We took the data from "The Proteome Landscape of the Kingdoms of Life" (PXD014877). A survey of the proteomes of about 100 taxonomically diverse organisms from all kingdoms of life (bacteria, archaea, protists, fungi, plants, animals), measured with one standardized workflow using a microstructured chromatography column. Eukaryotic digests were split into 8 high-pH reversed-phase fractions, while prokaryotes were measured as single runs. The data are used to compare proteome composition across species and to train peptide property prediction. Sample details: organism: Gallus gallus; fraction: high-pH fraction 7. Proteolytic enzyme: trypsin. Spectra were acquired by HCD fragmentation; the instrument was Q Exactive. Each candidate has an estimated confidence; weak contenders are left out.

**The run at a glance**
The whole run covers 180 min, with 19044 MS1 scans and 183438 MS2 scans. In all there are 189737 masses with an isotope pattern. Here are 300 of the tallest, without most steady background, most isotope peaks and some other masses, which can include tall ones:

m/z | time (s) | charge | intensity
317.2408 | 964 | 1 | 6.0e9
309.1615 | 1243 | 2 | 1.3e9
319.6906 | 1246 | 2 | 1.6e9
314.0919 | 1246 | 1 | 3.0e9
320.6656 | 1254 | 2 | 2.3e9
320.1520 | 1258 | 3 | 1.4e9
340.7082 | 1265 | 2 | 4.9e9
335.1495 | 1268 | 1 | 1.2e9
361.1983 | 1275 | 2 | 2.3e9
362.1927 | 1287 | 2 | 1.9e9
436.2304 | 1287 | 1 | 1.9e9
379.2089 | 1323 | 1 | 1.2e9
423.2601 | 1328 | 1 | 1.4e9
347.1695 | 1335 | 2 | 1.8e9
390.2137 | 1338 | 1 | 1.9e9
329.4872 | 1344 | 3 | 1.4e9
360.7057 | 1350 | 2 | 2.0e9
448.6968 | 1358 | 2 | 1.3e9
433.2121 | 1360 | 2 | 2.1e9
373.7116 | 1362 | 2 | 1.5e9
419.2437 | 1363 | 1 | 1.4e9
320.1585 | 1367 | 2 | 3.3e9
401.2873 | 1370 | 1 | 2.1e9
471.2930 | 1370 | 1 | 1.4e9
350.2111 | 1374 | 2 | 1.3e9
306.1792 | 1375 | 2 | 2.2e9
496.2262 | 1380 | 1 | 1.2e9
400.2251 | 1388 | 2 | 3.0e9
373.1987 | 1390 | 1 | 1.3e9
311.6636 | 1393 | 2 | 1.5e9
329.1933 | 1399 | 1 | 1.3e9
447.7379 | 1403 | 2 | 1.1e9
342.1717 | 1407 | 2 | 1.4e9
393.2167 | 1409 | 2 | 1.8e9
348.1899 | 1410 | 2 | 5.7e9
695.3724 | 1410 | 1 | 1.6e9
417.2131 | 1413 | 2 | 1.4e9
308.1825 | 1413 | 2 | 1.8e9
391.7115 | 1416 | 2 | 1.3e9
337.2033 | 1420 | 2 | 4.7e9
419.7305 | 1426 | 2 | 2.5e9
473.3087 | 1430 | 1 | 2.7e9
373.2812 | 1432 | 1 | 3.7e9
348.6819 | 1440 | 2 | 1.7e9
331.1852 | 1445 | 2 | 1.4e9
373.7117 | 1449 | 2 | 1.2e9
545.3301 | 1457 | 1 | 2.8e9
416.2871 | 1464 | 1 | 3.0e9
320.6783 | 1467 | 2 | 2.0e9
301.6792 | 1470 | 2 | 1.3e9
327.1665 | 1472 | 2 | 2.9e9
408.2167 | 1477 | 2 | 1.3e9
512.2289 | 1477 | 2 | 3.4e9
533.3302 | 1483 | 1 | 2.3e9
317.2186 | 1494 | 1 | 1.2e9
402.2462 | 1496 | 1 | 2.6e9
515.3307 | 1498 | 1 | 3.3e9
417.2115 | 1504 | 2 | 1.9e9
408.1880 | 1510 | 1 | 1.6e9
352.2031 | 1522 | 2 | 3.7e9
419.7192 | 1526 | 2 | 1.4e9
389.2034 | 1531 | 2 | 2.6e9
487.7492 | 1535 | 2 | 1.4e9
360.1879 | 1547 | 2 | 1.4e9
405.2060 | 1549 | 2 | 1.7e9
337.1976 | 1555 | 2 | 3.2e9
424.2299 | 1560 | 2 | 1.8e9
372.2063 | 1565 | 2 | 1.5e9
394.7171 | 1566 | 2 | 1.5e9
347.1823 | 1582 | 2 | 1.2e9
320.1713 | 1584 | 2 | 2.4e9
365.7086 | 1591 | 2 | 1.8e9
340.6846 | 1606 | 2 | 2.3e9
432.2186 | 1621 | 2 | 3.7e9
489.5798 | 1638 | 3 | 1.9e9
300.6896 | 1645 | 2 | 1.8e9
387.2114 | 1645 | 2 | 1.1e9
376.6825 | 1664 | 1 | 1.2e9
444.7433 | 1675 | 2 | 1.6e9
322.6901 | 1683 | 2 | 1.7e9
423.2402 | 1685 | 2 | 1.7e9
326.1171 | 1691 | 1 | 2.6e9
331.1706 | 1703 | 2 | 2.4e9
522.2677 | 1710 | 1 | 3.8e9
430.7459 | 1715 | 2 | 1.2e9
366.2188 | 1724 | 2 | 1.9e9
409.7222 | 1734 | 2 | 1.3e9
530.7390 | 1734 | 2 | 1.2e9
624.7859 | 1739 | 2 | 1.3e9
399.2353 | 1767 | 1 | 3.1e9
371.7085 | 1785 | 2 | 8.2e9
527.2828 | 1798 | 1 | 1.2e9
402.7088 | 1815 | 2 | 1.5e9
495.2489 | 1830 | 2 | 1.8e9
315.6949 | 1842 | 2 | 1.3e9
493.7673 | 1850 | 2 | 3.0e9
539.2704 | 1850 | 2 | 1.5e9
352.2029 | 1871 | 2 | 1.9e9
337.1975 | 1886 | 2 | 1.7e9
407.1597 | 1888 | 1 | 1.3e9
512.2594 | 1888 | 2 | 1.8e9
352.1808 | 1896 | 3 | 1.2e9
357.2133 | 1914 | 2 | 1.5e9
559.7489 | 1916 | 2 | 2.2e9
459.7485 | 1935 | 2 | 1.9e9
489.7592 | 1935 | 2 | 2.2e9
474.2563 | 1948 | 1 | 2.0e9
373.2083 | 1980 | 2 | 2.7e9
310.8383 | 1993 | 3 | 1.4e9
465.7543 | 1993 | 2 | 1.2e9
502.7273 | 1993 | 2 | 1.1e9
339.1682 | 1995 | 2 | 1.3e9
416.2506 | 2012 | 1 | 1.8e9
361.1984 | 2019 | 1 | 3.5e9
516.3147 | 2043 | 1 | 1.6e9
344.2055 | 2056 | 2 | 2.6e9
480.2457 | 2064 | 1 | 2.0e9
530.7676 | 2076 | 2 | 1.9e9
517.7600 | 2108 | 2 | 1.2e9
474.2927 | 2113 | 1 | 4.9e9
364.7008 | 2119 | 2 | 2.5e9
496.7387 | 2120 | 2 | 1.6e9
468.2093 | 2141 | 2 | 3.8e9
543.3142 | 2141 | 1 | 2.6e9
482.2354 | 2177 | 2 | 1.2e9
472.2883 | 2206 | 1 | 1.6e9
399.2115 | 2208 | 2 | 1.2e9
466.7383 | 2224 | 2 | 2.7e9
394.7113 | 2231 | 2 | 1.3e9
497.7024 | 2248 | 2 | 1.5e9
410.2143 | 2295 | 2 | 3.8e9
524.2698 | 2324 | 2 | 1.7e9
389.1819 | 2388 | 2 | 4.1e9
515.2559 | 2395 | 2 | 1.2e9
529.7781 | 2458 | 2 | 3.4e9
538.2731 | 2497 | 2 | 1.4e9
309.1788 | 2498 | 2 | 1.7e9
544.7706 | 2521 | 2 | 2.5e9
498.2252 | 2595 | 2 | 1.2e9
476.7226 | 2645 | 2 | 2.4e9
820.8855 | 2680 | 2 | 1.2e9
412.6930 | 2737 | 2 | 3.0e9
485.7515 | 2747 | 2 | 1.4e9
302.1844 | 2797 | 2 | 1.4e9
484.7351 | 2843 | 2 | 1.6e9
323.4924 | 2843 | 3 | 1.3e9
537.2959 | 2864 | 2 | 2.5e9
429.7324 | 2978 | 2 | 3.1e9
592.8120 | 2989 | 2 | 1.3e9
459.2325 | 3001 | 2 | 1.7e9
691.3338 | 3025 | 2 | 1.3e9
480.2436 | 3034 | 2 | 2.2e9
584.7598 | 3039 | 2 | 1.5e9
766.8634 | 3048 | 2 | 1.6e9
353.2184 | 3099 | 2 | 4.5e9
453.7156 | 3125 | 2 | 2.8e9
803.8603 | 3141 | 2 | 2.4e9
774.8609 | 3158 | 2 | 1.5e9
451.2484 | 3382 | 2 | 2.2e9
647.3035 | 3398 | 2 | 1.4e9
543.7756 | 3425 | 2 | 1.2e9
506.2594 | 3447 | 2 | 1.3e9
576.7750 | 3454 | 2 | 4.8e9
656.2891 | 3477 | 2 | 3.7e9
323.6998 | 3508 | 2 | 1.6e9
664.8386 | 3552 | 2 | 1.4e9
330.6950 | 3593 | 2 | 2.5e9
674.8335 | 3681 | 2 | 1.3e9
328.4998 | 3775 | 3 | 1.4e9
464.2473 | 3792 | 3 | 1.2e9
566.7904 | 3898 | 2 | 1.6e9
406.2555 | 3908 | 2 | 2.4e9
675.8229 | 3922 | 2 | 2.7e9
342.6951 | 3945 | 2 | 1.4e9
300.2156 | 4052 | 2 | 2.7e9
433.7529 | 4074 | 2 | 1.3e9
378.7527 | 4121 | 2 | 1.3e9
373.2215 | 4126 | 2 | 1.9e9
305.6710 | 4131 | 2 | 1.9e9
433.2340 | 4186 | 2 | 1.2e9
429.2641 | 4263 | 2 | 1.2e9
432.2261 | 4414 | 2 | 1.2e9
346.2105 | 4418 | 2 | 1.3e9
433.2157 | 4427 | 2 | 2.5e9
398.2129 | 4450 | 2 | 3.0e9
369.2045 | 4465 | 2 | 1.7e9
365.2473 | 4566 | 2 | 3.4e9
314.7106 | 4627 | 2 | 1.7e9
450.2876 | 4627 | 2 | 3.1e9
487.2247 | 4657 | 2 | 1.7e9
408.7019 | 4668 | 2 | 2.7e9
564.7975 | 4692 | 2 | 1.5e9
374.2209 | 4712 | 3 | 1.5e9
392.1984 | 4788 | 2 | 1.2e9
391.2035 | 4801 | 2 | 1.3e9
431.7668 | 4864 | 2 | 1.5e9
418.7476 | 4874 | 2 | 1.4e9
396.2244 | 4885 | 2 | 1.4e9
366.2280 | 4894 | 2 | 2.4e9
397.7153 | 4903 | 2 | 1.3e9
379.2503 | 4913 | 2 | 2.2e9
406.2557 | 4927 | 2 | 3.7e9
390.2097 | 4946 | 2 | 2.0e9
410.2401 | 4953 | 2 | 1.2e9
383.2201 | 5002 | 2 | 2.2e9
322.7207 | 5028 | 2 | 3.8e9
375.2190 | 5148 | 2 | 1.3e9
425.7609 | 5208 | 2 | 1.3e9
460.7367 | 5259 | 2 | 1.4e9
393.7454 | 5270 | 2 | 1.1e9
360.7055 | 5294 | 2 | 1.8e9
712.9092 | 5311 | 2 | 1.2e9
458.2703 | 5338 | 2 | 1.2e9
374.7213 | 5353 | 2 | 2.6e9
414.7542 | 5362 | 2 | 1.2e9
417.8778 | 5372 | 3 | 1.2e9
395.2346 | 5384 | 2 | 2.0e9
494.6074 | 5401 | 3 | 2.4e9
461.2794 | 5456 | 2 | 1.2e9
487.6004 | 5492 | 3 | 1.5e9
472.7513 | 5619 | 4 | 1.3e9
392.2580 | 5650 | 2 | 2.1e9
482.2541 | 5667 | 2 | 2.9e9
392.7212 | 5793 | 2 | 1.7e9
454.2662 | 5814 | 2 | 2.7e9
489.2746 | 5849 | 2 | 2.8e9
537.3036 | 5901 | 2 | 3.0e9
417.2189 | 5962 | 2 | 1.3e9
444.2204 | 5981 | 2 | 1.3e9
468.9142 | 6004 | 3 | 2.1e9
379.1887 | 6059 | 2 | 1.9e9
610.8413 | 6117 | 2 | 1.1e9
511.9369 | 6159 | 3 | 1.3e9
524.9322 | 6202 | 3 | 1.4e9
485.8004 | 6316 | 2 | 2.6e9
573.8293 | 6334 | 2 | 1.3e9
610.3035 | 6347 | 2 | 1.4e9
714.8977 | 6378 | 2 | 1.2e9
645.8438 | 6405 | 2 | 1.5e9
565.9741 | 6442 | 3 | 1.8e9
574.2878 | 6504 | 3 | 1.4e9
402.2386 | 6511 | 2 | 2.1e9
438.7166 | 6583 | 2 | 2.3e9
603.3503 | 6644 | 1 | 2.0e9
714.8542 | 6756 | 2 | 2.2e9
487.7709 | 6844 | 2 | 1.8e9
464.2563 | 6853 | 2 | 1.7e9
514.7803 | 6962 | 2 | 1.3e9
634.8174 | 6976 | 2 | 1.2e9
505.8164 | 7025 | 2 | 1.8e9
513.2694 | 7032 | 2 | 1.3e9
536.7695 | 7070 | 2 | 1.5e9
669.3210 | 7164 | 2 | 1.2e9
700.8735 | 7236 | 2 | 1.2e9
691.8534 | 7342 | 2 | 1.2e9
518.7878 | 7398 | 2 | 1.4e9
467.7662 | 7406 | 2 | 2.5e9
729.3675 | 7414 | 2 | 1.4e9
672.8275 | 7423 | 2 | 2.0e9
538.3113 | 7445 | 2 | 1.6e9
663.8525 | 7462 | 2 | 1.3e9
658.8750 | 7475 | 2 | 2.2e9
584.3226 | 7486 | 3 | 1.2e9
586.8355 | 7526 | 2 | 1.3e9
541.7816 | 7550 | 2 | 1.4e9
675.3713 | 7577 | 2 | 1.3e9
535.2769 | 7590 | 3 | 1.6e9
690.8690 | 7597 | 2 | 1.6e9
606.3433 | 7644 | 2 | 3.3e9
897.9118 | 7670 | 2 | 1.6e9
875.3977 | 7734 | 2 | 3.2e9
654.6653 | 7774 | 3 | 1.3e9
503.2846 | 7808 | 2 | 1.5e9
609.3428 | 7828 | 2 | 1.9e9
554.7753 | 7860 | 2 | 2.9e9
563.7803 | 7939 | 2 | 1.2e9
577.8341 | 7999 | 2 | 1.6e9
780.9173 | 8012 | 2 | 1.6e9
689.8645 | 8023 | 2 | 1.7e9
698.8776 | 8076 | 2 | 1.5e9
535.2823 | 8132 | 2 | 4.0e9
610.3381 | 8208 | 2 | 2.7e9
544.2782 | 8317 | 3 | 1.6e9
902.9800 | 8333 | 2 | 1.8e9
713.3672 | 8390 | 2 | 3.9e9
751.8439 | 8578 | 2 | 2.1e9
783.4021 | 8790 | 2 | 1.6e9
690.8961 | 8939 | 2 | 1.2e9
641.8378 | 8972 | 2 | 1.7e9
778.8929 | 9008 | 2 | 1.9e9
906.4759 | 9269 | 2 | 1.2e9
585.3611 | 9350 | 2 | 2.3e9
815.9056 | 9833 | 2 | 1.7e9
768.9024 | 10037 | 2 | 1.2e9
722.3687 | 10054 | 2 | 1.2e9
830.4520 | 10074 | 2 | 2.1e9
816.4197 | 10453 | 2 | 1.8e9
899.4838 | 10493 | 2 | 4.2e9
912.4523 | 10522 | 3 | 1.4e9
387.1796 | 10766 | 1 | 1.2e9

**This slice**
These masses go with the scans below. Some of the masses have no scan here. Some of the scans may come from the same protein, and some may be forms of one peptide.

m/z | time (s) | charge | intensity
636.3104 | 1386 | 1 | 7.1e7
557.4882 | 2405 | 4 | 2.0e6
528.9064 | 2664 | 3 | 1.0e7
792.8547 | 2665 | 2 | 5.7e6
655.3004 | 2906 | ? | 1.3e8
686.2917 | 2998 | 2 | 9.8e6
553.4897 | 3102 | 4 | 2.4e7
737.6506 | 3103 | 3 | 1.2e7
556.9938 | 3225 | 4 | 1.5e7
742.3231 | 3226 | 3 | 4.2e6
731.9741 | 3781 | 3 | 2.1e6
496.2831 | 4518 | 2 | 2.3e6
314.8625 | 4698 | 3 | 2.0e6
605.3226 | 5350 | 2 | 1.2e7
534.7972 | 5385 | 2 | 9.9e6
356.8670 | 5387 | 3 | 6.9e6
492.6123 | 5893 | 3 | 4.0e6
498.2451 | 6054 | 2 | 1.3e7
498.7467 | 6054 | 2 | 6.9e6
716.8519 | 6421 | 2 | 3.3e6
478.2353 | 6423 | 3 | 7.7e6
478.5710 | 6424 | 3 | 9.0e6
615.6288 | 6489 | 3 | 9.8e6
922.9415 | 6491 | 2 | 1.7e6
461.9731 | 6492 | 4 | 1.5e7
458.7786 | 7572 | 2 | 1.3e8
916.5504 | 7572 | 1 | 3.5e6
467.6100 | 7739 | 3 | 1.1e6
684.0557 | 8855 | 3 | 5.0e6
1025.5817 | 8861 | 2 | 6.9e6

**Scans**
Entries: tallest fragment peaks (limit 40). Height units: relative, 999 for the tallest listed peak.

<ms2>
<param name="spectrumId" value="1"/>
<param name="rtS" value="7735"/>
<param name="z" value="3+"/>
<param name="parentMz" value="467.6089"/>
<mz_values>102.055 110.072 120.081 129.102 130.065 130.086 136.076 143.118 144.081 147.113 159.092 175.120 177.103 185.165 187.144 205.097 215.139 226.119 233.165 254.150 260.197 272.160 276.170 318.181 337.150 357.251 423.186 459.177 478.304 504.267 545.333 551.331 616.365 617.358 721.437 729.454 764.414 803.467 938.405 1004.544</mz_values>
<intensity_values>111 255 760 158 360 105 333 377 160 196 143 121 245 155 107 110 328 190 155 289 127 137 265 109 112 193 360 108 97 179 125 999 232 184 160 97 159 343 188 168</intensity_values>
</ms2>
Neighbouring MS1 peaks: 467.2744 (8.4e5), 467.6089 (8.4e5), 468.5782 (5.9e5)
Best hit: [+57.0215]-LEGKIPEVAFLK - 20%; alternatively LE[+57.0215]GKIPEVAFLK - 10%; alternatively LEGK[+57.0215]IPEVAFLK - 5%; alternatively other - 65%
From: Nuclear RNA export factor 1 (NXF1, A0A8V0X1Y3), if the peptide is right
What each peak is for the first candidate: 120.08 -> F immonium | 143.12 -> a1 | 803.47 -> y7 | 147.11 -> y1 | 129.10 -> y1-H2O | 272.16 -> a2 | 260.20 -> y2 | 102.06 -> E immonium | 318.18 -> internal VAF | 130.09 -> y1-NH3 | 478.30 -> y4

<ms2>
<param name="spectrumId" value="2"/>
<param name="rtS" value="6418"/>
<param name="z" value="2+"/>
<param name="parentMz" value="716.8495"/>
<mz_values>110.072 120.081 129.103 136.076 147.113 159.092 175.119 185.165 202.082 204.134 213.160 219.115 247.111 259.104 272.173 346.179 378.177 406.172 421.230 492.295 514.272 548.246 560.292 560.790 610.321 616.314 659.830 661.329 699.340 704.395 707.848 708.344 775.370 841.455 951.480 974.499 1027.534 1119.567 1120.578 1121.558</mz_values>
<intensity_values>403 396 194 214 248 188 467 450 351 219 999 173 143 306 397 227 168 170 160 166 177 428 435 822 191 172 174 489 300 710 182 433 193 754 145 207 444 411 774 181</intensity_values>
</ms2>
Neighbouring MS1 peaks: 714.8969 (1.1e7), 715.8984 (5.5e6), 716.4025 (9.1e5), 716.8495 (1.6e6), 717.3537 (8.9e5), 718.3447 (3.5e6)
Best hit: NSGFWHSTLIDR - 99%
From: Torsin-1A (TOR1A, A0A8V1A8Z2)
What each peak is: 841.46 -> y7 | 704.40 -> y6 | 175.12 -> y1 | 1027.53 -> y8 | 708.34 -> p-NH3++ | 110.07 -> H immonium | 120.08 -> F immonium | 202.08 -> b2 | 259.10 -> b3 | 159.09 -> W immonium | 707.85 -> p-H2O++ | 514.27 -> y8++ | 659.83 -> y11++ | 616.31 -> y10++ | 406.17 -> b4 | 378.18 -> a4 | 421.23 -> y7++

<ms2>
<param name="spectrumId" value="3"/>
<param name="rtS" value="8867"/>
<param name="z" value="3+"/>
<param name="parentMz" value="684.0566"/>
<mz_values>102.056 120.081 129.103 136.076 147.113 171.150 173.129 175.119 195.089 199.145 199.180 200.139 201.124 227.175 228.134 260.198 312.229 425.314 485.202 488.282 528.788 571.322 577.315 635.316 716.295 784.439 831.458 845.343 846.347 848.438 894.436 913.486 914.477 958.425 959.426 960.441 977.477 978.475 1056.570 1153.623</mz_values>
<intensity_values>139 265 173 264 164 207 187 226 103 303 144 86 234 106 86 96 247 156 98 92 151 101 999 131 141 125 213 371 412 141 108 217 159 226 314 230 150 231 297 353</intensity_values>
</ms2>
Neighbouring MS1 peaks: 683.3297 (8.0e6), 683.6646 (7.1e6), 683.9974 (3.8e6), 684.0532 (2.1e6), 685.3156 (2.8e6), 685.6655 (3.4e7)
Best hit: VVIIINSSAPPQSLQNELK - 90%
From: Nuclear RNA export factor 1 (NXF1, A0A8V0X1Y3)
What each peak is: 577.32 -> y10++ | 1153.62 -> y10 | 199.15 -> b2 | 1056.57 -> y9 | 312.23 -> b3 | 831.46 -> y7 | 171.15 -> a2 | 129.10 -> y1-H2O | 147.11 -> y1 | 425.31 -> b4 | 528.79 -> y9++ | 102.06 -> E immonium | 260.20 -> y2
Probably co-isolated: GHYTEGAELIENVM[+15.9949]DVVR (3+, m/z 683.33): 175.12 -> y1 | 195.09 -> b2 | 488.28 -> y4 | 635.32 -> y5 | 845.34 -> b8 | 958.43 -> b9 | 977.48 -> y8

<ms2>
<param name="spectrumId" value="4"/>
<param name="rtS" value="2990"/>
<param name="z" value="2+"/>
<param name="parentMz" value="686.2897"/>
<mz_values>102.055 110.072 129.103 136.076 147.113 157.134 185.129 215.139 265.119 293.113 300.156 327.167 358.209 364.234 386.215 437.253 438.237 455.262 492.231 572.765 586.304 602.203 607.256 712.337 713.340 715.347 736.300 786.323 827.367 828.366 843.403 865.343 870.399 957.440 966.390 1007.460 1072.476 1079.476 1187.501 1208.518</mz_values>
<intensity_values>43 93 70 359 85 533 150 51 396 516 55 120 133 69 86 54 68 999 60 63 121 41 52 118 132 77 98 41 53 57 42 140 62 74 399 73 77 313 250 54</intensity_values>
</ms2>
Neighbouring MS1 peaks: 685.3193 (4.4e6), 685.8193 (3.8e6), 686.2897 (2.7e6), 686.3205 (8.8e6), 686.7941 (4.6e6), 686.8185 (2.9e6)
Best hit: YEITEEDSEEK - 90%
From: Phosphorylated adapter RNA export protein (PHAX, Q5ZLY0)
What each peak is: 293.11 -> b2 | 966.39 -> y8 | 265.12 -> a2 | 136.08 -> Y immonium | 1079.48 -> y9 | 865.34 -> y7 | 736.30 -> y6 | 147.11 -> y1 | 129.10 -> y1-H2O | 492.23 -> y4 | 1208.52 -> y10 | 607.26 -> y5 | 102.06 -> E immonium
Probably co-isolated: AIDDNQEMPPNK (2+, m/z 686.31): 185.13 -> b2 | 300.16 -> b3 | 358.21 -> y3 | 455.26 -> y4 | 586.30 -> y5 | 715.35 -> y6 | 786.32 -> b7 | 843.40 -> y7 | 1072.48 -> y9 | 1187.50 -> y10

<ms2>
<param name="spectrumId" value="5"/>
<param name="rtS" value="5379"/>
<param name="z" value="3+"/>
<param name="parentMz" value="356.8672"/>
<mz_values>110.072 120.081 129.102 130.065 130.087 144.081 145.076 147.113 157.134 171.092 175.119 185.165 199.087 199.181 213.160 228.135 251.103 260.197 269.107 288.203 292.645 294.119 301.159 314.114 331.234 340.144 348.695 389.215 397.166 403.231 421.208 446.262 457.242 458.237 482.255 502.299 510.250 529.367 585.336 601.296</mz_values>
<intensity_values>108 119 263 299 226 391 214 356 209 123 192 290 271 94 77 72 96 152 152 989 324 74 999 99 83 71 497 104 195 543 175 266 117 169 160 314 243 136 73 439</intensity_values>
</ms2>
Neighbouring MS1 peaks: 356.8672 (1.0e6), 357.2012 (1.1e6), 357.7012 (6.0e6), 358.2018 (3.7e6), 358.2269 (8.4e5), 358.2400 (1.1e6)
Best hit: MHAGLIDAIK - 99%
From: Torsin-1A (TOR1A, A0A8V1A8Z2)
What each peak is: 147.11 -> y1 | 199.09 -> b4++ | 446.26 -> y4 | 129.10 -> y1-H2O | 510.25 -> b5 | 130.09 -> y1-NH3 | 397.17 -> b4 | 482.26 -> a5 | 260.20 -> y2 | 269.11 -> b2 | 110.07 -> H immonium | 331.23 -> y3 | 340.14 -> b3

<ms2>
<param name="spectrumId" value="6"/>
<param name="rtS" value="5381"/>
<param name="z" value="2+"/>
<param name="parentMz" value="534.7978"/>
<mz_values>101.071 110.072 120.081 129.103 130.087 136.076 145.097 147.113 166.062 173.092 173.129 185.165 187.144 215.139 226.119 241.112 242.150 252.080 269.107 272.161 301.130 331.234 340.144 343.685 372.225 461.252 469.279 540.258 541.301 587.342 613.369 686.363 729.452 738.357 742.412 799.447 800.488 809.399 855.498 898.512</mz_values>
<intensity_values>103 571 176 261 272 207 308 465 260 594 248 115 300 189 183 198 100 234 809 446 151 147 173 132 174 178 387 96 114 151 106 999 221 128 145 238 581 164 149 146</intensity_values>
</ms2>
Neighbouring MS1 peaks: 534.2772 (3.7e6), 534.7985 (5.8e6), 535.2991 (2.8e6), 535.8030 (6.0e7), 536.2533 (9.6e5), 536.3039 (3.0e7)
The same neutral mass as scan 5, in a different charge state and at about the same time. Shared peaks include scan 5's b2, b3, y1 and y3.
Best hit: MHAGLIDAIK - 99%
From: Torsin-1A (TOR1A, A0A8V1A8Z2)
What each peak is: 269.11 -> b2 | 800.49 -> y8 | 110.07 -> H immonium | 147.11 -> y1 | 469.28 -> y9++ | 130.09 -> y1-NH3 | 129.10 -> y1-H2O | 729.45 -> y7 | 241.11 -> a2 | 340.14 -> b3 | 809.40 -> b8 | 331.23 -> y3 | 738.36 -> b7 | 242.15 -> internal AGL

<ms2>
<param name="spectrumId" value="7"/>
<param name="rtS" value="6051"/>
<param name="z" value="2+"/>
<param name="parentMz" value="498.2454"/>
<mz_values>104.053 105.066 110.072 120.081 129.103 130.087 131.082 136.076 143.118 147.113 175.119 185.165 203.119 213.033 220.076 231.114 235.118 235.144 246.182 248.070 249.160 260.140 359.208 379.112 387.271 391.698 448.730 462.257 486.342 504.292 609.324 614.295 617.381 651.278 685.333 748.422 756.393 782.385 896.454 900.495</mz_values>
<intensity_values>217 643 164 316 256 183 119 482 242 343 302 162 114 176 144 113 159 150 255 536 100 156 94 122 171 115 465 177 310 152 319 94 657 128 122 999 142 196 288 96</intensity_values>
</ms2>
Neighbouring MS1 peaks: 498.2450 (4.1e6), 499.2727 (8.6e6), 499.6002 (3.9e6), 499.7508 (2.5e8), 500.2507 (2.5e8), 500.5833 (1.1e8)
Best hit: SC[+57.0215]MMVVLR - 99%
From: Nuclear RNA export factor 1 (NXF1, A0A8V0X1Y3)
What each peak is: 748.42 -> y6 | 617.38 -> y5 | 248.07 -> b2 | 486.34 -> y4 | 175.12 -> y1 | 104.05 -> M immonium | 387.27 -> y3 | 220.08 -> a2 | 379.11 -> b3

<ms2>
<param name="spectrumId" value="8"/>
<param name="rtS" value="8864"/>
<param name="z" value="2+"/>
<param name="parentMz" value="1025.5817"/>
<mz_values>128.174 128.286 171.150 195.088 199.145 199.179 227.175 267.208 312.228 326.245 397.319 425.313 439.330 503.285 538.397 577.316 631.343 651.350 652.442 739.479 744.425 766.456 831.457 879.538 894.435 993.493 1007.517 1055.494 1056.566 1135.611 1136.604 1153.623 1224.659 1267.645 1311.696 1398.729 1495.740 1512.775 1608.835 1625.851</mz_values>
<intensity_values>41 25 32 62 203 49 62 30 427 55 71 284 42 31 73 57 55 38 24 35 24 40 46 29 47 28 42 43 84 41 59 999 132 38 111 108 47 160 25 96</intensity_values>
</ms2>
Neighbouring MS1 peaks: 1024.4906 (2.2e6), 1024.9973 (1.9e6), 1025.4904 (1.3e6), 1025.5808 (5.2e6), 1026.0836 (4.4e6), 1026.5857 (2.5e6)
Same neutral mass as scan 3, at another charge and at about the same time. Recurring here: scan 3's b2, b3, b4, y7, y9, y10 and y10++.
Best hit: VVIIINSSAPPQSLQNELK - 99%
From: Nuclear RNA export factor 1 (NXF1, A0A8V0X1Y3)
What each peak is: 1153.62 -> y10 | 312.23 -> b3 | 425.31 -> b4 | 199.15 -> b2 | 1512.78 -> y14 | 1224.66 -> y11 | 1311.70 -> y12 | 1398.73 -> y13 | 1625.85 -> y15 | 1056.57 -> y9 | 538.40 -> b5 | 397.32 -> a4 | 227.18 -> internal II | 1136.60 -> y10-NH3 | 577.32 -> y10++ | 631.34 -> y5 | 326.25 -> internal VII | 199.18 -> internal II-CO | 1495.74 -> y14-NH3 | 831.46 -> y7 | 439.33 -> internal VIII | 1135.61 -> y10-H2O | 651.35 -> internal PPQSLQ | 739.48 -> b7 | 171.15 -> a2 | 503.29 -> y4 | 879.54 -> b9-H2O | 1608.84 -> y15-NH3 | 652.44 -> b6 | 744.43 -> y6

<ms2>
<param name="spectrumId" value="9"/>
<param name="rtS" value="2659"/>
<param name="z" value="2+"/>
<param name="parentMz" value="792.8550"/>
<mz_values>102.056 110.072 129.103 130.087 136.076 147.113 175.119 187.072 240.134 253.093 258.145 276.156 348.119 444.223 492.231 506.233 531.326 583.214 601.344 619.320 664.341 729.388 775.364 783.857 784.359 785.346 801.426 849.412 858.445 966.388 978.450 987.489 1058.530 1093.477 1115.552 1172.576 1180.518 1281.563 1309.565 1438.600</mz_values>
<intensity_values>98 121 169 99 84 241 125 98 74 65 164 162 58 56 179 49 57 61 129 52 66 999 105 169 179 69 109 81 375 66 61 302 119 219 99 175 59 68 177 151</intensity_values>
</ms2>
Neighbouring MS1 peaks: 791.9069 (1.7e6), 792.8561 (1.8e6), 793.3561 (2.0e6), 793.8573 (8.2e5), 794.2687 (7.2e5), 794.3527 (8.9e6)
Against scan 4, the neutral mass is about 213.13 Da heavier. The peaks in common include scan 4's y1, y4 and y8. Shifted by that mass: that scan's b2 to 506.23 (b4 here).
Best hit: GRYEITEEDSEEK - 99%
From: Phosphorylated adapter RNA export protein (PHAX, Q5ZLY0)
What each peak is: 147.11 -> y1 | 1093.48 -> b9 | 492.23 -> y4 | 784.36 -> p-H2O++ 13C | 1309.57 -> b11 | 129.10 -> y1-H2O | 783.86 -> p-H2O++ | 258.15 -> y2-H2O | 276.16 -> y2 | 1438.60 -> b12 | 130.09 -> y1-NH3 | 102.06 -> E immonium | 136.08 -> Y immonium | 849.41 -> b7 | 1281.56 -> a11 | 966.39 -> y8 | 978.45 -> b8 | 1180.52 -> b10 | 619.32 -> b5 | 506.23 -> b4

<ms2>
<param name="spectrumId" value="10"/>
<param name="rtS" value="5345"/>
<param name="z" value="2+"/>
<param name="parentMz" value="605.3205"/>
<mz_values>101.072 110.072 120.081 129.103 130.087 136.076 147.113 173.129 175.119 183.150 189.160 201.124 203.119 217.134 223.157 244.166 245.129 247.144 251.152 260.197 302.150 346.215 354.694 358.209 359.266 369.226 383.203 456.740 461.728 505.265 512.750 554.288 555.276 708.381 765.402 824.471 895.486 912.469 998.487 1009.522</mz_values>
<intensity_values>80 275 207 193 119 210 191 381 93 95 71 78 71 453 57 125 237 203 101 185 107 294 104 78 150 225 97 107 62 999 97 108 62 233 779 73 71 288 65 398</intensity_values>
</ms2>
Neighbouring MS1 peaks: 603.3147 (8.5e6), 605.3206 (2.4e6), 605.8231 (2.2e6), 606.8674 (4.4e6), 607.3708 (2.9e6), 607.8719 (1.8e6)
Best hit: SIPFGPQNPPR - 99%
From: Nuclear RNA export factor 1 (NXF1, A0A8V0X1Y3)
What each peak is: 505.27 -> y9++ | 765.40 -> y7 | 217.13 -> internal PF-CO | 1009.52 -> y9 | 173.13 -> a2 | 912.47 -> y8 | 245.13 -> internal PF | 708.38 -> y6 | 369.23 -> y3 | 120.08 -> F immonium | 302.15 -> internal PFG | 456.74 -> y8++ | 354.69 -> y6++ | 383.20 -> y7++ | 175.12 -> y1 | 101.07 -> Q immonium | 201.12 -> b2

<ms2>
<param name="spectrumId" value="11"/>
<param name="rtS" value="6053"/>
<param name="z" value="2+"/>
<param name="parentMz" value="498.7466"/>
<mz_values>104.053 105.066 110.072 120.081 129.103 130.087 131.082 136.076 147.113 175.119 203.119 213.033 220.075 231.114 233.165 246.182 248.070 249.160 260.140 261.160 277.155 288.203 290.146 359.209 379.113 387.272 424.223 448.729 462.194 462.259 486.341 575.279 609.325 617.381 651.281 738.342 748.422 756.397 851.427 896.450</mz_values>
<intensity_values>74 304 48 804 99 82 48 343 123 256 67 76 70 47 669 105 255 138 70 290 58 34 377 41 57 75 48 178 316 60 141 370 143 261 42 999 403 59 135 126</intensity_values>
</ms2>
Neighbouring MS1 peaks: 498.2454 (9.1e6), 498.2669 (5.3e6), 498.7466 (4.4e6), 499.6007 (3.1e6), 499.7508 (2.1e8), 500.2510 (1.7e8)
Best hit: SC[+57.0215]MMVVLR isolated at M+1 - 99%
From: Nuclear RNA export factor 1 (NXF1, A0A8V0X1Y3)
What each peak is: 748.42 -> y6 | 617.38 -> y5 | 175.12 -> y1 | 248.07 -> b2 | 486.34 -> y4 | 387.27 -> y3 | 104.05 -> M immonium | 220.08 -> a2 | 379.11 -> b3 | 288.20 -> y2

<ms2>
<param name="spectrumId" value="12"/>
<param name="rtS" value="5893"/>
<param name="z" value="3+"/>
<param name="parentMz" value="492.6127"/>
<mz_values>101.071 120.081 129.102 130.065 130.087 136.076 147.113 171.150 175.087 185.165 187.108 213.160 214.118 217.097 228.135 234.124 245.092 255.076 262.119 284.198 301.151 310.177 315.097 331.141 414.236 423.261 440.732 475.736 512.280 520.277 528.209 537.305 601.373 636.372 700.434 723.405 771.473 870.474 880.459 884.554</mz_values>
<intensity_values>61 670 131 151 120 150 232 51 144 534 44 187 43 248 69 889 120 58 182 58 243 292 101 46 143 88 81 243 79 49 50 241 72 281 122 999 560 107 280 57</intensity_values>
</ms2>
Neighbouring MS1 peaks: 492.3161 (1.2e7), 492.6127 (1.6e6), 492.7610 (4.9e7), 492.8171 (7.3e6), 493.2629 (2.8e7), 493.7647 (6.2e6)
Best hit: AGQVFTQLK[+57.0215]LEGK - 30%; alternatively other - 70%
From: Nuclear RNA export factor 1 (NXF1, A0A8V0X1Y3), if the peptide is right
What each peak is: 120.08 -> F immonium | 147.11 -> y1 | 129.10 -> y1-H2O | 130.09 -> y1-NH3 | 101.07 -> a2 | 187.11 -> y2-NH3

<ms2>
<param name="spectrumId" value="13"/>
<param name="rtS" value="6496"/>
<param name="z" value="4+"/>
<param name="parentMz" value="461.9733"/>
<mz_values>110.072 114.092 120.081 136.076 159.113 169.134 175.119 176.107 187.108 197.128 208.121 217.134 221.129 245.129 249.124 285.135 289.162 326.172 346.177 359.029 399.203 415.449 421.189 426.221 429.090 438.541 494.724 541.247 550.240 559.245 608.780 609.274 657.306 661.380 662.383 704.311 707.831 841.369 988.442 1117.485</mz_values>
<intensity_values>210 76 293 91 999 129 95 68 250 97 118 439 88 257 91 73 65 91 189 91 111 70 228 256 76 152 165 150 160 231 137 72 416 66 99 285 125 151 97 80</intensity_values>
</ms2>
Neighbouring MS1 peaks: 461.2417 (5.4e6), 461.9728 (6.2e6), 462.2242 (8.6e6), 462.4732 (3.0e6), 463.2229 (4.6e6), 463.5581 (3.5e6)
Best hit: SVPFTPVEFHYDHNR - 99%
From: Nuclear RNA export factor 1 (NXF1, A0A8V0X1Y3)
What each peak is: 159.11 -> a2 | 217.13 -> internal PF-CO | 657.31 -> y10++ | 120.08 -> F immonium | 704.31 -> y5 | 245.13 -> internal PF | 426.22 -> y3 | 187.11 -> b2 | 559.25 -> y8++ | 421.19 -> y6++ | 110.07 -> H immonium | 346.18 -> internal PFT | 494.72 -> y7++ | 550.24 -> y8-H2O++ | 438.54 -> y10+++ | 841.37 -> y6 | 541.25 -> y4 | 608.78 -> y9++ | 169.13 -> internal VP-CO | 707.83 -> y11++ | 988.44 -> y7 | 197.13 -> internal VP | 175.12 -> y1 | 326.17 -> internal PVE | 136.08 -> Y immonium | 249.12 -> internal FT | 221.13 -> internal FT-CO | 1117.49 -> y8 | 285.14 -> internal FH | 415.45 -> y13++++ | 289.16 -> y2

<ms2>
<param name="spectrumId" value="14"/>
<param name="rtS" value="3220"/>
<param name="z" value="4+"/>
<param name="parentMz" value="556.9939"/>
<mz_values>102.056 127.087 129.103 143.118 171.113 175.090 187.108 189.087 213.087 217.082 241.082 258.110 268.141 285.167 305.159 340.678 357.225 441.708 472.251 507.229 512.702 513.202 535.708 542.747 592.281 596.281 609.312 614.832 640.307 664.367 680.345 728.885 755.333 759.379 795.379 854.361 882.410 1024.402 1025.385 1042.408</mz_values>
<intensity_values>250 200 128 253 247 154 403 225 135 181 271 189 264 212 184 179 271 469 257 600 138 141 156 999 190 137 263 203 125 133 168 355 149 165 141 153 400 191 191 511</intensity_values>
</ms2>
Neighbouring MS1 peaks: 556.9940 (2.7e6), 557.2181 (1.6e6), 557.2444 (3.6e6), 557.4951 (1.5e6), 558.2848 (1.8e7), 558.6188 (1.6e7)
Best hit: QRPEEDDGDVAMSDAHDAPR[+14.0157] - 55%; alternatively QRPEEDDGDVAMSDAHD[+14.0157]APR - 35%; alternatively other - 10%
From: Nuclear RNA export factor 1 (NXF1, A0A8V0X1Y3)
What each peak is for the first candidate: 542.75 -> y10++ | 507.23 -> y9++ | 1042.41 -> b9 | 441.71 -> y8++ | 882.41 -> y8 | 357.23 -> y3 | 268.14 -> b2-NH3 | 609.31 -> y5 | 472.25 -> y4 | 143.12 -> internal VA-CO | 102.06 -> E immonium | 171.11 -> internal VA | 285.17 -> b2 | 1025.39 -> b9-NH3 | 1024.40 -> b9-H2O | 592.28 -> y11++ | 305.16 -> y5++ | 340.68 -> y6++ | 680.35 -> y6 | 755.33 -> b6 | 513.20 -> b9-H2O++ 13C | 795.38 -> y7 | 512.70 -> b9-H2O++ | 640.31 -> b5

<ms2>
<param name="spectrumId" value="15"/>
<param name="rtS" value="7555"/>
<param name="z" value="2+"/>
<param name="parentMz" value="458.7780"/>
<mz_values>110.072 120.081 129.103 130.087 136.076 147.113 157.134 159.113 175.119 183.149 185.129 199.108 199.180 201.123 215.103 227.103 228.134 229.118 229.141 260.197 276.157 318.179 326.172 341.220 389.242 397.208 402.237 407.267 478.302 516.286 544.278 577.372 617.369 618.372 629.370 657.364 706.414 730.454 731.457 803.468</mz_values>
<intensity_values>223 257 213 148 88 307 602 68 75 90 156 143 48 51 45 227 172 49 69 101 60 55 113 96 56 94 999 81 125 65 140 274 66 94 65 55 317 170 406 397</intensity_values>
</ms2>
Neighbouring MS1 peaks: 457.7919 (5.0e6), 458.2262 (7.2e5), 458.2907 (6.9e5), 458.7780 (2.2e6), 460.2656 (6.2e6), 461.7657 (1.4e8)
Best hit: IPEVAFLK - 98%
From: Nuclear RNA export factor 1 (NXF1, A0A8V0X1Y3)
What each peak is: 402.24 -> y7++ | 803.47 -> y7 | 706.41 -> y6 | 147.11 -> y1 | 577.37 -> y5 | 120.08 -> F immonium | 227.10 -> internal PE | 129.10 -> y1-H2O | 130.09 -> y1-NH3 | 199.11 -> internal PE-CO | 544.28 -> internal PEVAF | 478.30 -> y4 | 326.17 -> internal PEV | 260.20 -> y2 | 397.21 -> internal PEVA | 183.15 -> a2 | 407.27 -> y3 | 629.37 -> a6 | 318.18 -> internal VAF | 657.36 -> b6 | 201.12 -> internal EV-CO | 229.12 -> internal EV

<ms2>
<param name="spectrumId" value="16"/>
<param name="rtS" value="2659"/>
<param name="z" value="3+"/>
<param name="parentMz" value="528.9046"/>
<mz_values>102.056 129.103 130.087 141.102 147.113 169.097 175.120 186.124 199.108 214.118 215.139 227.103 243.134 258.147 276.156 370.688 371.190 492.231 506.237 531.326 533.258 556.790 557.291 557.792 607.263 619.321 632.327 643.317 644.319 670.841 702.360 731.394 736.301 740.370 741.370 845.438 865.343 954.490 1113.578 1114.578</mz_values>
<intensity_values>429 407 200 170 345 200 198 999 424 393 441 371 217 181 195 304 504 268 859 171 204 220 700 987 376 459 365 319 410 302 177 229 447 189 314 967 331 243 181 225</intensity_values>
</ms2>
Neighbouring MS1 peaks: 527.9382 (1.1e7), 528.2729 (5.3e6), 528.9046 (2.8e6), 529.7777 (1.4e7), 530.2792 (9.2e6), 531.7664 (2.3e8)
Same neutral mass as scan 9, at another charge and at about the same time. Recurring here: scan 9's b4, b5, y1, y2 and y4.
Best hit: GRYEITEEDSEEK - 99%
From: Phosphorylated adapter RNA export protein (PHAX, Q5ZLY0)
What each peak is: 506.24 -> b4 | 619.32 -> b5 | 736.30 -> y6 | 102.06 -> E immonium | 129.10 -> y1-H2O | 607.26 -> y5 | 147.11 -> y1 | 865.34 -> y7 | 492.23 -> y4 | 130.09 -> y1-NH3 | 276.16 -> y2 | 258.15 -> y2-H2O | 702.36 -> b6-H2O
Probably co-isolated: NVNVVEQEK (2+, m/z 529.78): 214.12 -> b2 | 533.26 -> y4 | 632.33 -> y5 | 731.39 -> y6 | 845.44 -> y7

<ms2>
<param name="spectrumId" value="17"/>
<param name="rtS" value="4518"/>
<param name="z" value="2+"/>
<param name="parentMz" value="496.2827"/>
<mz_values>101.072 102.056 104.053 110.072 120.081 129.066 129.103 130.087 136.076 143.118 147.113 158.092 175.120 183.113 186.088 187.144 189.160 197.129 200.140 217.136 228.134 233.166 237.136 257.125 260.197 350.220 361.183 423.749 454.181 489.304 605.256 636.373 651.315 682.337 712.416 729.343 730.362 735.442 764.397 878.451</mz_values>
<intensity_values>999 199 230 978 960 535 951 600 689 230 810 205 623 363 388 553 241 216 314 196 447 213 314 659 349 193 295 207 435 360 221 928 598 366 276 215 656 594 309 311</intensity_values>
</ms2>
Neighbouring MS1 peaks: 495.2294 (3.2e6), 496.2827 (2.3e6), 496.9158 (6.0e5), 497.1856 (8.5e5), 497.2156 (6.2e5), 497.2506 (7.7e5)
Best hit: AGQVFTQLK - 99%
From: Nuclear RNA export factor 1 (NXF1, A0A8V0X1Y3)
What each peak is: 101.07 -> a2 | 120.08 -> F immonium | 129.10 -> y1-H2O | 636.37 -> y5 | 147.11 -> y1 | 257.13 -> b3 | 130.09 -> y1-NH3 | 735.44 -> y6 | 129.07 -> b2 | 489.30 -> y4 | 260.20 -> y2

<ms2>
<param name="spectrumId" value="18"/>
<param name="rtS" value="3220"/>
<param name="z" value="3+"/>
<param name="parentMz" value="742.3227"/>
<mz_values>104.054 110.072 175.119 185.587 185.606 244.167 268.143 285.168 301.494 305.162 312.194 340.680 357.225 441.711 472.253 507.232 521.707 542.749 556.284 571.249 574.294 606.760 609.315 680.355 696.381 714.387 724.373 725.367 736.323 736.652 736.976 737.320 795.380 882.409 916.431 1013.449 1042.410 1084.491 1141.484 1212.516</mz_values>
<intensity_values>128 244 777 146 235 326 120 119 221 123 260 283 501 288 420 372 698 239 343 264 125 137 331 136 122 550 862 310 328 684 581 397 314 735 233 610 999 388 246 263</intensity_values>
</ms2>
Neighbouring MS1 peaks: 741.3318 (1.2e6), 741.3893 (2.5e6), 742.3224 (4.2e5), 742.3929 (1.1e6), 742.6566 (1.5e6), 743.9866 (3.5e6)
Best hit: QRPEEDDGDVAMSDAHD[+14.0157]APR - 65%; alternatively QRPEEDDGDVAMSDAHDAPR[+14.0157] - 15%; alternatively other - 20%
From: Nuclear RNA export factor 1 (NXF1, A0A8V0X1Y3), if the peptide is right
What each peak is for the first candidate: 1042.41 -> b9 | 175.12 -> y1 | 882.41 -> y8 | 521.71 -> b9++ | 736.65 -> p-NH3+++ | 1013.45 -> y9 | 472.25 -> y4 | 737.32 -> b6-H2O | 1084.49 -> y10 | 507.23 -> y9++ | 609.32 -> y5 | 736.32 -> p-H2O+++ | 795.38 -> y7 | 441.71 -> y8++ | 340.68 -> y6++ | 571.25 -> b10++ | 1212.52 -> b11 | 1141.48 -> b10 | 110.07 -> H immonium | 542.75 -> y10++ | 606.76 -> b11++ | 680.36 -> y6 | 104.05 -> M immonium | 305.16 -> y5++ | 268.14 -> b2-NH3 | 285.17 -> b2

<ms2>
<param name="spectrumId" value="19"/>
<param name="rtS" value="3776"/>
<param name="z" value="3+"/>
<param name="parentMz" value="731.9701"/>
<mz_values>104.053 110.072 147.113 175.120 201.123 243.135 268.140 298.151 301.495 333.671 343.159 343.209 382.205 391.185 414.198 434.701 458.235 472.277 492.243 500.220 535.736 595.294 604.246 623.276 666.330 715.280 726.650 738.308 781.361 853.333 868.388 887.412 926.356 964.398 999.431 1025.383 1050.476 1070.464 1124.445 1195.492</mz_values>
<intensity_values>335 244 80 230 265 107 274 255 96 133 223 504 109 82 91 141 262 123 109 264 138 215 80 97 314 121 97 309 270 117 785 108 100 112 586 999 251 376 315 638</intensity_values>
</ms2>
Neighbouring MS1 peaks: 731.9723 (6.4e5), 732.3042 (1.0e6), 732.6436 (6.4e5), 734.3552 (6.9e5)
Best hit: [-17.0265]-QRPEEDDGDVAMSDAHDAPR - 90%
From: Nuclear RNA export factor 1 (NXF1, A0A8V0X1Y3)
What each peak is: 1025.38 -> b9 | 868.39 -> y8 | 1195.49 -> b11 | 999.43 -> y9 | 343.21 -> y3 | 1070.46 -> y10 | 104.05 -> M immonium | 1124.45 -> b10 | 666.33 -> y6 | 738.31 -> b6 | 268.14 -> b2 | 781.36 -> y7 | 500.22 -> y9++ | 458.24 -> y4 | 298.15 -> y5++ | 110.07 -> H immonium | 175.12 -> y1 | 343.16 -> internal GDVA | 595.29 -> y5 | 434.70 -> y8++ | 535.74 -> y10++ | 333.67 -> y6++ | 853.33 -> b7 | 926.36 -> b17++ | 623.28 -> b5 | 391.19 -> y7++

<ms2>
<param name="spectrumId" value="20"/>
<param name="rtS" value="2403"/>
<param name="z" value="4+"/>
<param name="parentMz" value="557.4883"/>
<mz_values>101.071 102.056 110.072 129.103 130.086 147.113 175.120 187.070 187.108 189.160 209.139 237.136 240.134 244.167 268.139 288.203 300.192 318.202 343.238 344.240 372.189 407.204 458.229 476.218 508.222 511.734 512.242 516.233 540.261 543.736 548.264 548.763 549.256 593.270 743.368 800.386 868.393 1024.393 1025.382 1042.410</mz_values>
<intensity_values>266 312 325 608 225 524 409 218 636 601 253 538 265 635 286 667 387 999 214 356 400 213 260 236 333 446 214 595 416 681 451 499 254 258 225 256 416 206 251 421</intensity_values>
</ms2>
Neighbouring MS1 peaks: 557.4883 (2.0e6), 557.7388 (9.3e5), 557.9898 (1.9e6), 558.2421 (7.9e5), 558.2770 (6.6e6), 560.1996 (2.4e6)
Best hit: QRPEEDDGDVAM[+15.9949]SDAHDAPR - 90%
From: Nuclear RNA export factor 1 (NXF1, A0A8V0X1Y3)
What each peak is: 543.74 -> y10++ | 511.73 -> y10-CH4SO++ | 1042.41 -> b9 | 868.39 -> y8 | 175.12 -> y1 | 508.22 -> y9++ | 110.07 -> H immonium | 102.06 -> E immonium | 268.14 -> b2-NH3 | 101.07 -> a1 | 593.27 -> y11++ | 1025.38 -> b9-NH3 | 476.22 -> y9-CH4SO++ | 1024.39 -> b9-H2O

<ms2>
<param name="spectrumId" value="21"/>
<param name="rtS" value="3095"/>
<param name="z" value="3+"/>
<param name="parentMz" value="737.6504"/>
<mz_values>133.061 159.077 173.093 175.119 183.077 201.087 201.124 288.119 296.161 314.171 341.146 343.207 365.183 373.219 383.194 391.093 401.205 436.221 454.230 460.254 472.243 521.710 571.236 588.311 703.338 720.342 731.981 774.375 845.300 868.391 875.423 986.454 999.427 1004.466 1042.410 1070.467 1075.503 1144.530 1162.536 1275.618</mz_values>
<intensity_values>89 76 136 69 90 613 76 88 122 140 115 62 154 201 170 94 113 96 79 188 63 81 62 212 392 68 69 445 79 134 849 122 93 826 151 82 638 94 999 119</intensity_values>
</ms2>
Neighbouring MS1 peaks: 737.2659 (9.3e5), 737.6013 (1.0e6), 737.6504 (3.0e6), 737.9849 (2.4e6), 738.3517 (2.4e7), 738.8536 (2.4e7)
Compared with scan 20, this peptide measures about 15.99 Da lighter. Recurring here: scan 20's b9, y1 and y8.
Best hit: QRPEEDDGDVAMSDAHDAPR - 90%
From: Nuclear RNA export factor 1 (NXF1, A0A8V0X1Y3)
What each peak is: 1042.41 -> b9 | 868.39 -> y8 | 999.43 -> y9 | 1070.47 -> y10 | 521.71 -> b9++ | 175.12 -> y1 | 731.98 -> p-NH3+++ | 343.21 -> y3 | 571.24 -> b10++
Probably co-isolated: EALSAETADQSPTR (2+, m/z 738.35): 201.09 -> b2 | 314.17 -> b3 | 373.22 -> y3 | 401.21 -> b4 | 460.25 -> y4 | 472.24 -> b5 | 588.31 -> y5 | 703.34 -> y6 | 774.38 -> y7 | 875.42 -> y8 | 1004.47 -> y9 | 1075.50 -> y10 | 1162.54 -> y11 | 1275.62 -> y12

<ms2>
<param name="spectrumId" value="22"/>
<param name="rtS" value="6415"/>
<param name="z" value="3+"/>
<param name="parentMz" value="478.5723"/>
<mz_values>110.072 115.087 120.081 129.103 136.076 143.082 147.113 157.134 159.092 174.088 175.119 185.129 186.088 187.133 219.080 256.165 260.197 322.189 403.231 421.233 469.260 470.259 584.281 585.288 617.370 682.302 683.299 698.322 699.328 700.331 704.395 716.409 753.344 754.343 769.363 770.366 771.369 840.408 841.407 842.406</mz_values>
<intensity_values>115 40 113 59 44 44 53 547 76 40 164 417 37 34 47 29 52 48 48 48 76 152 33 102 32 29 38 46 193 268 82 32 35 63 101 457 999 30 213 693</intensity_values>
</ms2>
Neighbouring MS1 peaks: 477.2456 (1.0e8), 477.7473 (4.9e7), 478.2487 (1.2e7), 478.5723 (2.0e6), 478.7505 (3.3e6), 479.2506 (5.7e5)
Best hit: NSGFWHSTLIDR isolated at M+1 - 75%; alternatively other - 25%
From: Torsin-1A (TOR1A, A0A8V1A8Z2), if the peptide is right
What each peak is: 175.12 -> y1 | 110.07 -> H immonium | 120.08 -> F immonium | 704.40 -> y6 | 159.09 -> W immonium | 403.23 -> y3 | 421.23 -> y7++ | 174.09 -> a2 | 617.37 -> y5

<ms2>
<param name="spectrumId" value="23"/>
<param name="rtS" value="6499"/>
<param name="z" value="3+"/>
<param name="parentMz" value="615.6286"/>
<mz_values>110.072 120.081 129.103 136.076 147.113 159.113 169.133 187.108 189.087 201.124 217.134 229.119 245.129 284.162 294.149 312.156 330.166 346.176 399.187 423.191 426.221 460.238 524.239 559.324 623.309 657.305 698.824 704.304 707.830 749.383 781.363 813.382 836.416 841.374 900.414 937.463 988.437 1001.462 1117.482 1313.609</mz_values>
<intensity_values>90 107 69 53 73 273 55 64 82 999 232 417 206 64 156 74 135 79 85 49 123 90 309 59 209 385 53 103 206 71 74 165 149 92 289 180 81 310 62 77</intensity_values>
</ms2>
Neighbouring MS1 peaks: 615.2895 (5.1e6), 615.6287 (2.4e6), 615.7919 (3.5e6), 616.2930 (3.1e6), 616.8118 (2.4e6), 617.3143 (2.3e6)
Same neutral mass as scan 13, in a different charge state and at about the same time. Recurring here: that scan's b2, y3, y6, y7, y8, y10++ and y11++.
Best hit: SVPFTPVEFHYDHNR - 99%
From: Nuclear RNA export factor 1 (NXF1, A0A8V0X1Y3)
What each peak is: 657.31 -> y10++ | 159.11 -> a2 | 707.83 -> y11++ | 426.22 -> y3 | 120.08 -> F immonium | 841.37 -> y6 | 110.07 -> H immonium | 988.44 -> y7 | 346.18 -> internal PFT | 1313.61 -> y10 | 781.36 -> y12++ | 187.11 -> b2 | 284.16 -> b3 | 1117.48 -> y8 | 698.82 -> y11-H2O++ | 136.08 -> Y immonium

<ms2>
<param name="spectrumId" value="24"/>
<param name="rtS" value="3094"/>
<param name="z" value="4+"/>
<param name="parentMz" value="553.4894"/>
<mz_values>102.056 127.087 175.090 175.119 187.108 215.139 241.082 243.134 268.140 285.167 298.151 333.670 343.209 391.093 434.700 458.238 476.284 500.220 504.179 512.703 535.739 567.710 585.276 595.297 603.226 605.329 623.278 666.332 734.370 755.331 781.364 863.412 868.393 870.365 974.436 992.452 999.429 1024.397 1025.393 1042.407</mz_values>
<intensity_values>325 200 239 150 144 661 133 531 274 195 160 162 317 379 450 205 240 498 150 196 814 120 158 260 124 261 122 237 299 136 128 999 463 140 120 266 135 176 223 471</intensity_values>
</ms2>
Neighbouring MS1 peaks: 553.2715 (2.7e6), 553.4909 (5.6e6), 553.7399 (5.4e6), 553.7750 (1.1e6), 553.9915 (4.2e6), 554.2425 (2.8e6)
Same neutral mass as scan 21, at another charge and at about the same time. The peaks in common include that scan's b9, y1, y3, y8 and y9.
Best hit: QRPEEDDGDVAMSDAHDAPR - 99%
From: Nuclear RNA export factor 1 (NXF1, A0A8V0X1Y3)
What each peak is: 535.74 -> y10++ | 500.22 -> y9++ | 1042.41 -> b9 | 868.39 -> y8 | 434.70 -> y8++ | 102.06 -> E immonium | 343.21 -> y3 | 268.14 -> b2-NH3 | 595.30 -> y5 | 666.33 -> y6 | 1025.39 -> b9-H2O 13C | 458.24 -> y4 | 512.70 -> b9-H2O++ | 285.17 -> b2 | 1024.40 -> b9-H2O | 333.67 -> y6++ | 298.15 -> y5++ | 585.28 -> y11++ | 175.12 -> y1 | 870.37 -> b7 | 755.33 -> b6 | 999.43 -> y9 | 781.36 -> y7 | 623.28 -> b5-NH3
Probably co-isolated: LEEEESLTR (2+, m/z 553.27): 243.13 -> b2 | 476.28 -> y4 | 605.33 -> y5 | 734.37 -> y6 | 863.41 -> y7 | 992.45 -> y8

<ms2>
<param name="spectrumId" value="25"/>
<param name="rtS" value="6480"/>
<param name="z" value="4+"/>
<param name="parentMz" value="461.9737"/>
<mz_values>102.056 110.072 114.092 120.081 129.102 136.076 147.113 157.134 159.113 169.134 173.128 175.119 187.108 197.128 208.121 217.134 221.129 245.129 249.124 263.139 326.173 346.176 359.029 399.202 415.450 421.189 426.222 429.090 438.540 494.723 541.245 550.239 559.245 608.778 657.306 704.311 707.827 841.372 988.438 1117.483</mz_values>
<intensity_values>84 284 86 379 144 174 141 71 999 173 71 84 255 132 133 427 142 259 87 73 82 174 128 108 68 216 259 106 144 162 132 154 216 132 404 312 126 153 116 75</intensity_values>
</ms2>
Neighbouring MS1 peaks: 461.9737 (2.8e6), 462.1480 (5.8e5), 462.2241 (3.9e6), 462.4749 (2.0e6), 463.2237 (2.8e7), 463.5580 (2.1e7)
Same precursor as scan 13 and at about the same time. The peaks in common include that scan's y7++, y8, y8++, y9++, y10++, y10+++, y11++ and y13++++.
Best hit: SVPFTPVEFHYDHNR - 99%
From: Nuclear RNA export factor 1 (NXF1, A0A8V0X1Y3)
What each peak is: 159.11 -> a2 | 217.13 -> internal PF-CO | 657.31 -> y10++ | 120.08 -> F immonium | 704.31 -> y5 | 110.07 -> H immonium | 245.13 -> internal PF | 426.22 -> y3 | 187.11 -> b2 | 421.19 -> y6++ | 559.25 -> y8++ | 136.08 -> Y immonium | 346.18 -> internal PFT | 169.13 -> internal VP-CO | 494.72 -> y7++ | 550.24 -> y8-H2O++ | 841.37 -> y6 | 438.54 -> y10+++ | 221.13 -> internal FT-CO | 541.25 -> y4 | 608.78 -> y9++ | 197.13 -> internal VP | 707.83 -> y11++ | 988.44 -> y7 | 249.12 -> internal FT | 102.06 -> E immonium | 175.12 -> y1 | 326.17 -> internal PVE | 1117.48 -> y8 | 415.45 -> y13++++

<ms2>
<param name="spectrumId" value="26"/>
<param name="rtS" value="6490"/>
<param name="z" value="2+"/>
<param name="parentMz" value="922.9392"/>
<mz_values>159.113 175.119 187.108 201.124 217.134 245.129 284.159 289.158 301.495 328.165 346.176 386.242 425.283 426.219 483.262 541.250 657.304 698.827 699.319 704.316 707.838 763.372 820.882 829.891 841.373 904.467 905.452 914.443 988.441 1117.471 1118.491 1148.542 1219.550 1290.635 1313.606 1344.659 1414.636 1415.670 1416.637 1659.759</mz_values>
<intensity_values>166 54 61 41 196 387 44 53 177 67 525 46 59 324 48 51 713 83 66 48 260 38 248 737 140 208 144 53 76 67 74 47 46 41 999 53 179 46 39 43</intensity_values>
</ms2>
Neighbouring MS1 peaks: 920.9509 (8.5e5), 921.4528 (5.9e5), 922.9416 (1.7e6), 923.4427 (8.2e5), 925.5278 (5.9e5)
Same neutral mass as scan 23, in a different charge state and at about the same time. Shared peaks include scan 23's b3, y3, y6, y7, y8, y10, y10++ and y11++.
Best hit: SVPFTPVEFHYDHNR - 99%
From: Nuclear RNA export factor 1 (NXF1, A0A8V0X1Y3)
What each peak is: 1313.61 -> y10 | 829.89 -> y13++ | 657.30 -> y10++ | 346.18 -> internal PFT | 245.13 -> internal PF | 426.22 -> y3 | 707.84 -> y11++ | 820.88 -> y13-H2O++ | 217.13 -> internal PF-CO | 1414.64 -> y11 | 159.11 -> a2 | 841.37 -> y6 | 698.83 -> y11-H2O++ | 988.44 -> y7 | 1117.47 -> y8 | 328.17 -> internal PFT-H2O | 699.32 -> y11-NH3++ | 187.11 -> b2 | 175.12 -> y1 | 289.16 -> y2 | 914.44 -> p-NH3++ | 541.25 -> y4 | 704.32 -> y5 | 284.16 -> b3

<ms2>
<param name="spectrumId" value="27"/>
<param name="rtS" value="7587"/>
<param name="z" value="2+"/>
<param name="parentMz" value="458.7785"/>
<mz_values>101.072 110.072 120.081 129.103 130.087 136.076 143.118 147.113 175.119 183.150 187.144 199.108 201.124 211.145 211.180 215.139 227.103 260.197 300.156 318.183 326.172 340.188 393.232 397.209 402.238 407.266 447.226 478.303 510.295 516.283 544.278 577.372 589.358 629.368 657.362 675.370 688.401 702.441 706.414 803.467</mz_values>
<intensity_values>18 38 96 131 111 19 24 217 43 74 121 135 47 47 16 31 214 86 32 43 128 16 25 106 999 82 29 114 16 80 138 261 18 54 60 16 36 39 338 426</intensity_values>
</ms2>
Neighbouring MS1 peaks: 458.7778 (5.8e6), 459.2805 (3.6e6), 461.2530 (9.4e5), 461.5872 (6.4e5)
Same precursor as scan 15. Recurring here: scan 15's y1, y2, y3, y4, y5, y6, y7 and y7++.
Best hit: IPEVAFLK - 98%
From: Nuclear RNA export factor 1 (NXF1, A0A8V0X1Y3)
What each peak is: 402.24 -> y7++ | 803.47 -> y7 | 706.41 -> y6 | 577.37 -> y5 | 147.11 -> y1 | 227.10 -> internal PE | 544.28 -> internal PEVAF | 199.11 -> internal PE-CO | 129.10 -> y1-H2O | 326.17 -> internal PEV | 478.30 -> y4 | 130.09 -> y1-NH3 | 397.21 -> internal PEVA | 120.08 -> F immonium | 260.20 -> y2 | 407.27 -> y3 | 183.15 -> a2 | 657.36 -> b6 | 629.37 -> a6 | 211.15 -> b2 | 318.18 -> internal VAF | 688.40 -> y6-H2O | 300.16 -> internal EVA | 447.23 -> internal EVAF | 393.23 -> y7-H2O++ | 510.30 -> b5 | 340.19 -> b3

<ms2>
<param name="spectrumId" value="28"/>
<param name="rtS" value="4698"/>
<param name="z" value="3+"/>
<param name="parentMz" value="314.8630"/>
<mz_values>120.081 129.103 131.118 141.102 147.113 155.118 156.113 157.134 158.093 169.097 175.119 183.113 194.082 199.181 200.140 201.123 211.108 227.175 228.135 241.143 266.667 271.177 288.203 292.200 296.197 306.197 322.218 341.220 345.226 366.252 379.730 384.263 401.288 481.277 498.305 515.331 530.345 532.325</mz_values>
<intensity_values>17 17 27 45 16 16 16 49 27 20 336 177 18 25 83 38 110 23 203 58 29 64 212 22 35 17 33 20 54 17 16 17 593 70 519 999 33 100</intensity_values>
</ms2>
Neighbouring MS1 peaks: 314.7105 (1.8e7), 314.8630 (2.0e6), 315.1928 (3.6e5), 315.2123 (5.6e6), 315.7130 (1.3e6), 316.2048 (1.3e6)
Best hit: ALDLK[+57.0215]GLR - 90%; alternatively KALDNILR - 5%
From: Nuclear RNA export factor 1 (NXF1, A0A8V0X1Y3)
What each peak is for the first candidate: 175.12 -> y1 | 288.20 -> y2 | 271.18 -> y2-NH3 | 345.23 -> y3 | 157.13 -> a2 | 322.22 -> y5++ | 530.35 -> y4 | 158.09 -> y1-NH3 | 379.73 -> y6++

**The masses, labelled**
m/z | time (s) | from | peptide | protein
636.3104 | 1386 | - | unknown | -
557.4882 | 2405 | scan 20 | QRPEEDDGDVAM[+15.9949]SDAHDAPR | NXF1
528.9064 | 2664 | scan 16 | GRYEITEEDSEEK | PHAX
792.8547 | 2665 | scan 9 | GRYEITEEDSEEK | PHAX
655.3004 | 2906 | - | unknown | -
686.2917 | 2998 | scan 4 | YEITEEDSEEK | PHAX
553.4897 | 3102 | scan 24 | QRPEEDDGDVAMSDAHDAPR | NXF1
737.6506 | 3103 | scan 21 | QRPEEDDGDVAMSDAHDAPR | NXF1
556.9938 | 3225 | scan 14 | QRPEEDDGDVAMSDAHDAPR[+14.0157] (site uncertain) | NXF1
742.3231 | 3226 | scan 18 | QRPEEDDGDVAMSDAHD[+14.0157]APR (uncertain) | NXF1, if the peptide is right
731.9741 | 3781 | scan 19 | [-17.0265]-QRPEEDDGDVAMSDAHDAPR | NXF1
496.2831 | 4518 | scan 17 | AGQVFTQLK | NXF1
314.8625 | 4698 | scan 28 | ALDLK[+57.0215]GLR | NXF1
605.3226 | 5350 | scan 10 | SIPFGPQNPPR | NXF1
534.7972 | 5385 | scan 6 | MHAGLIDAIK | TOR1A
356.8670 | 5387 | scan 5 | MHAGLIDAIK | TOR1A
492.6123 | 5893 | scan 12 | AGQVFTQLK[+57.0215]LEGK (only a guess) | NXF1, if the peptide is right
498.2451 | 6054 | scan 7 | SC[+57.0215]MMVVLR | NXF1
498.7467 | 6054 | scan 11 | SC[+57.0215]MMVVLR isolated at M+1 | NXF1
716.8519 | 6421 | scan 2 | NSGFWHSTLIDR | TOR1A
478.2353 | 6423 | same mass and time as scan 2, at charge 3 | NSGFWHSTLIDR | TOR1A
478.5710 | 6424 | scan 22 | NSGFWHSTLIDR isolated at M+1 (uncertain) | TOR1A, if the peptide is right
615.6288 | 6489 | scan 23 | SVPFTPVEFHYDHNR | NXF1
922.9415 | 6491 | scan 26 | SVPFTPVEFHYDHNR | NXF1
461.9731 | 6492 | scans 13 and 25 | SVPFTPVEFHYDHNR | NXF1
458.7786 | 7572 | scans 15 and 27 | IPEVAFLK | NXF1
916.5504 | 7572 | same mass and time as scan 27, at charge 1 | IPEVAFLK | NXF1
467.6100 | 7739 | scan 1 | [+57.0215]-LEGKIPEVAFLK (only a guess) | NXF1, if the peptide is right
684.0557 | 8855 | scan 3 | VVIIINSSAPPQSLQNELK | NXF1
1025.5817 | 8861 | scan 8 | VVIIINSSAPPQSLQNELK | NXF1

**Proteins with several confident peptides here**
- Scans 2, 5 and 6: 2 peptides of Torsin-1A (TOR1A, A0A8V1A8Z2). These scans cover residues 208-217 and 282-293 of its 365 residues. Scan 22 may belong here too.
- Scans 3, 7, 8, 10, 11, 13, 14, 15, 17, 19, 20, 21, 23, 24, 25, 26, 27 and 28: 8 peptides of Nuclear RNA export factor 1 (NXF1, A0A8V0X1Y3). These scans cover residues 180-199, 264-278, 307-325, 346-353, 371-378, 539-549, 719-727 and 732-739 of its 739 residues. Scans 1, 12 and 18 may belong here too.
- Scans 4, 9 and 16: 2 peptides of Phosphorylated adapter RNA export protein (PHAX, Q5ZLY0). These scans cover residues 222-234 of its 399 residues.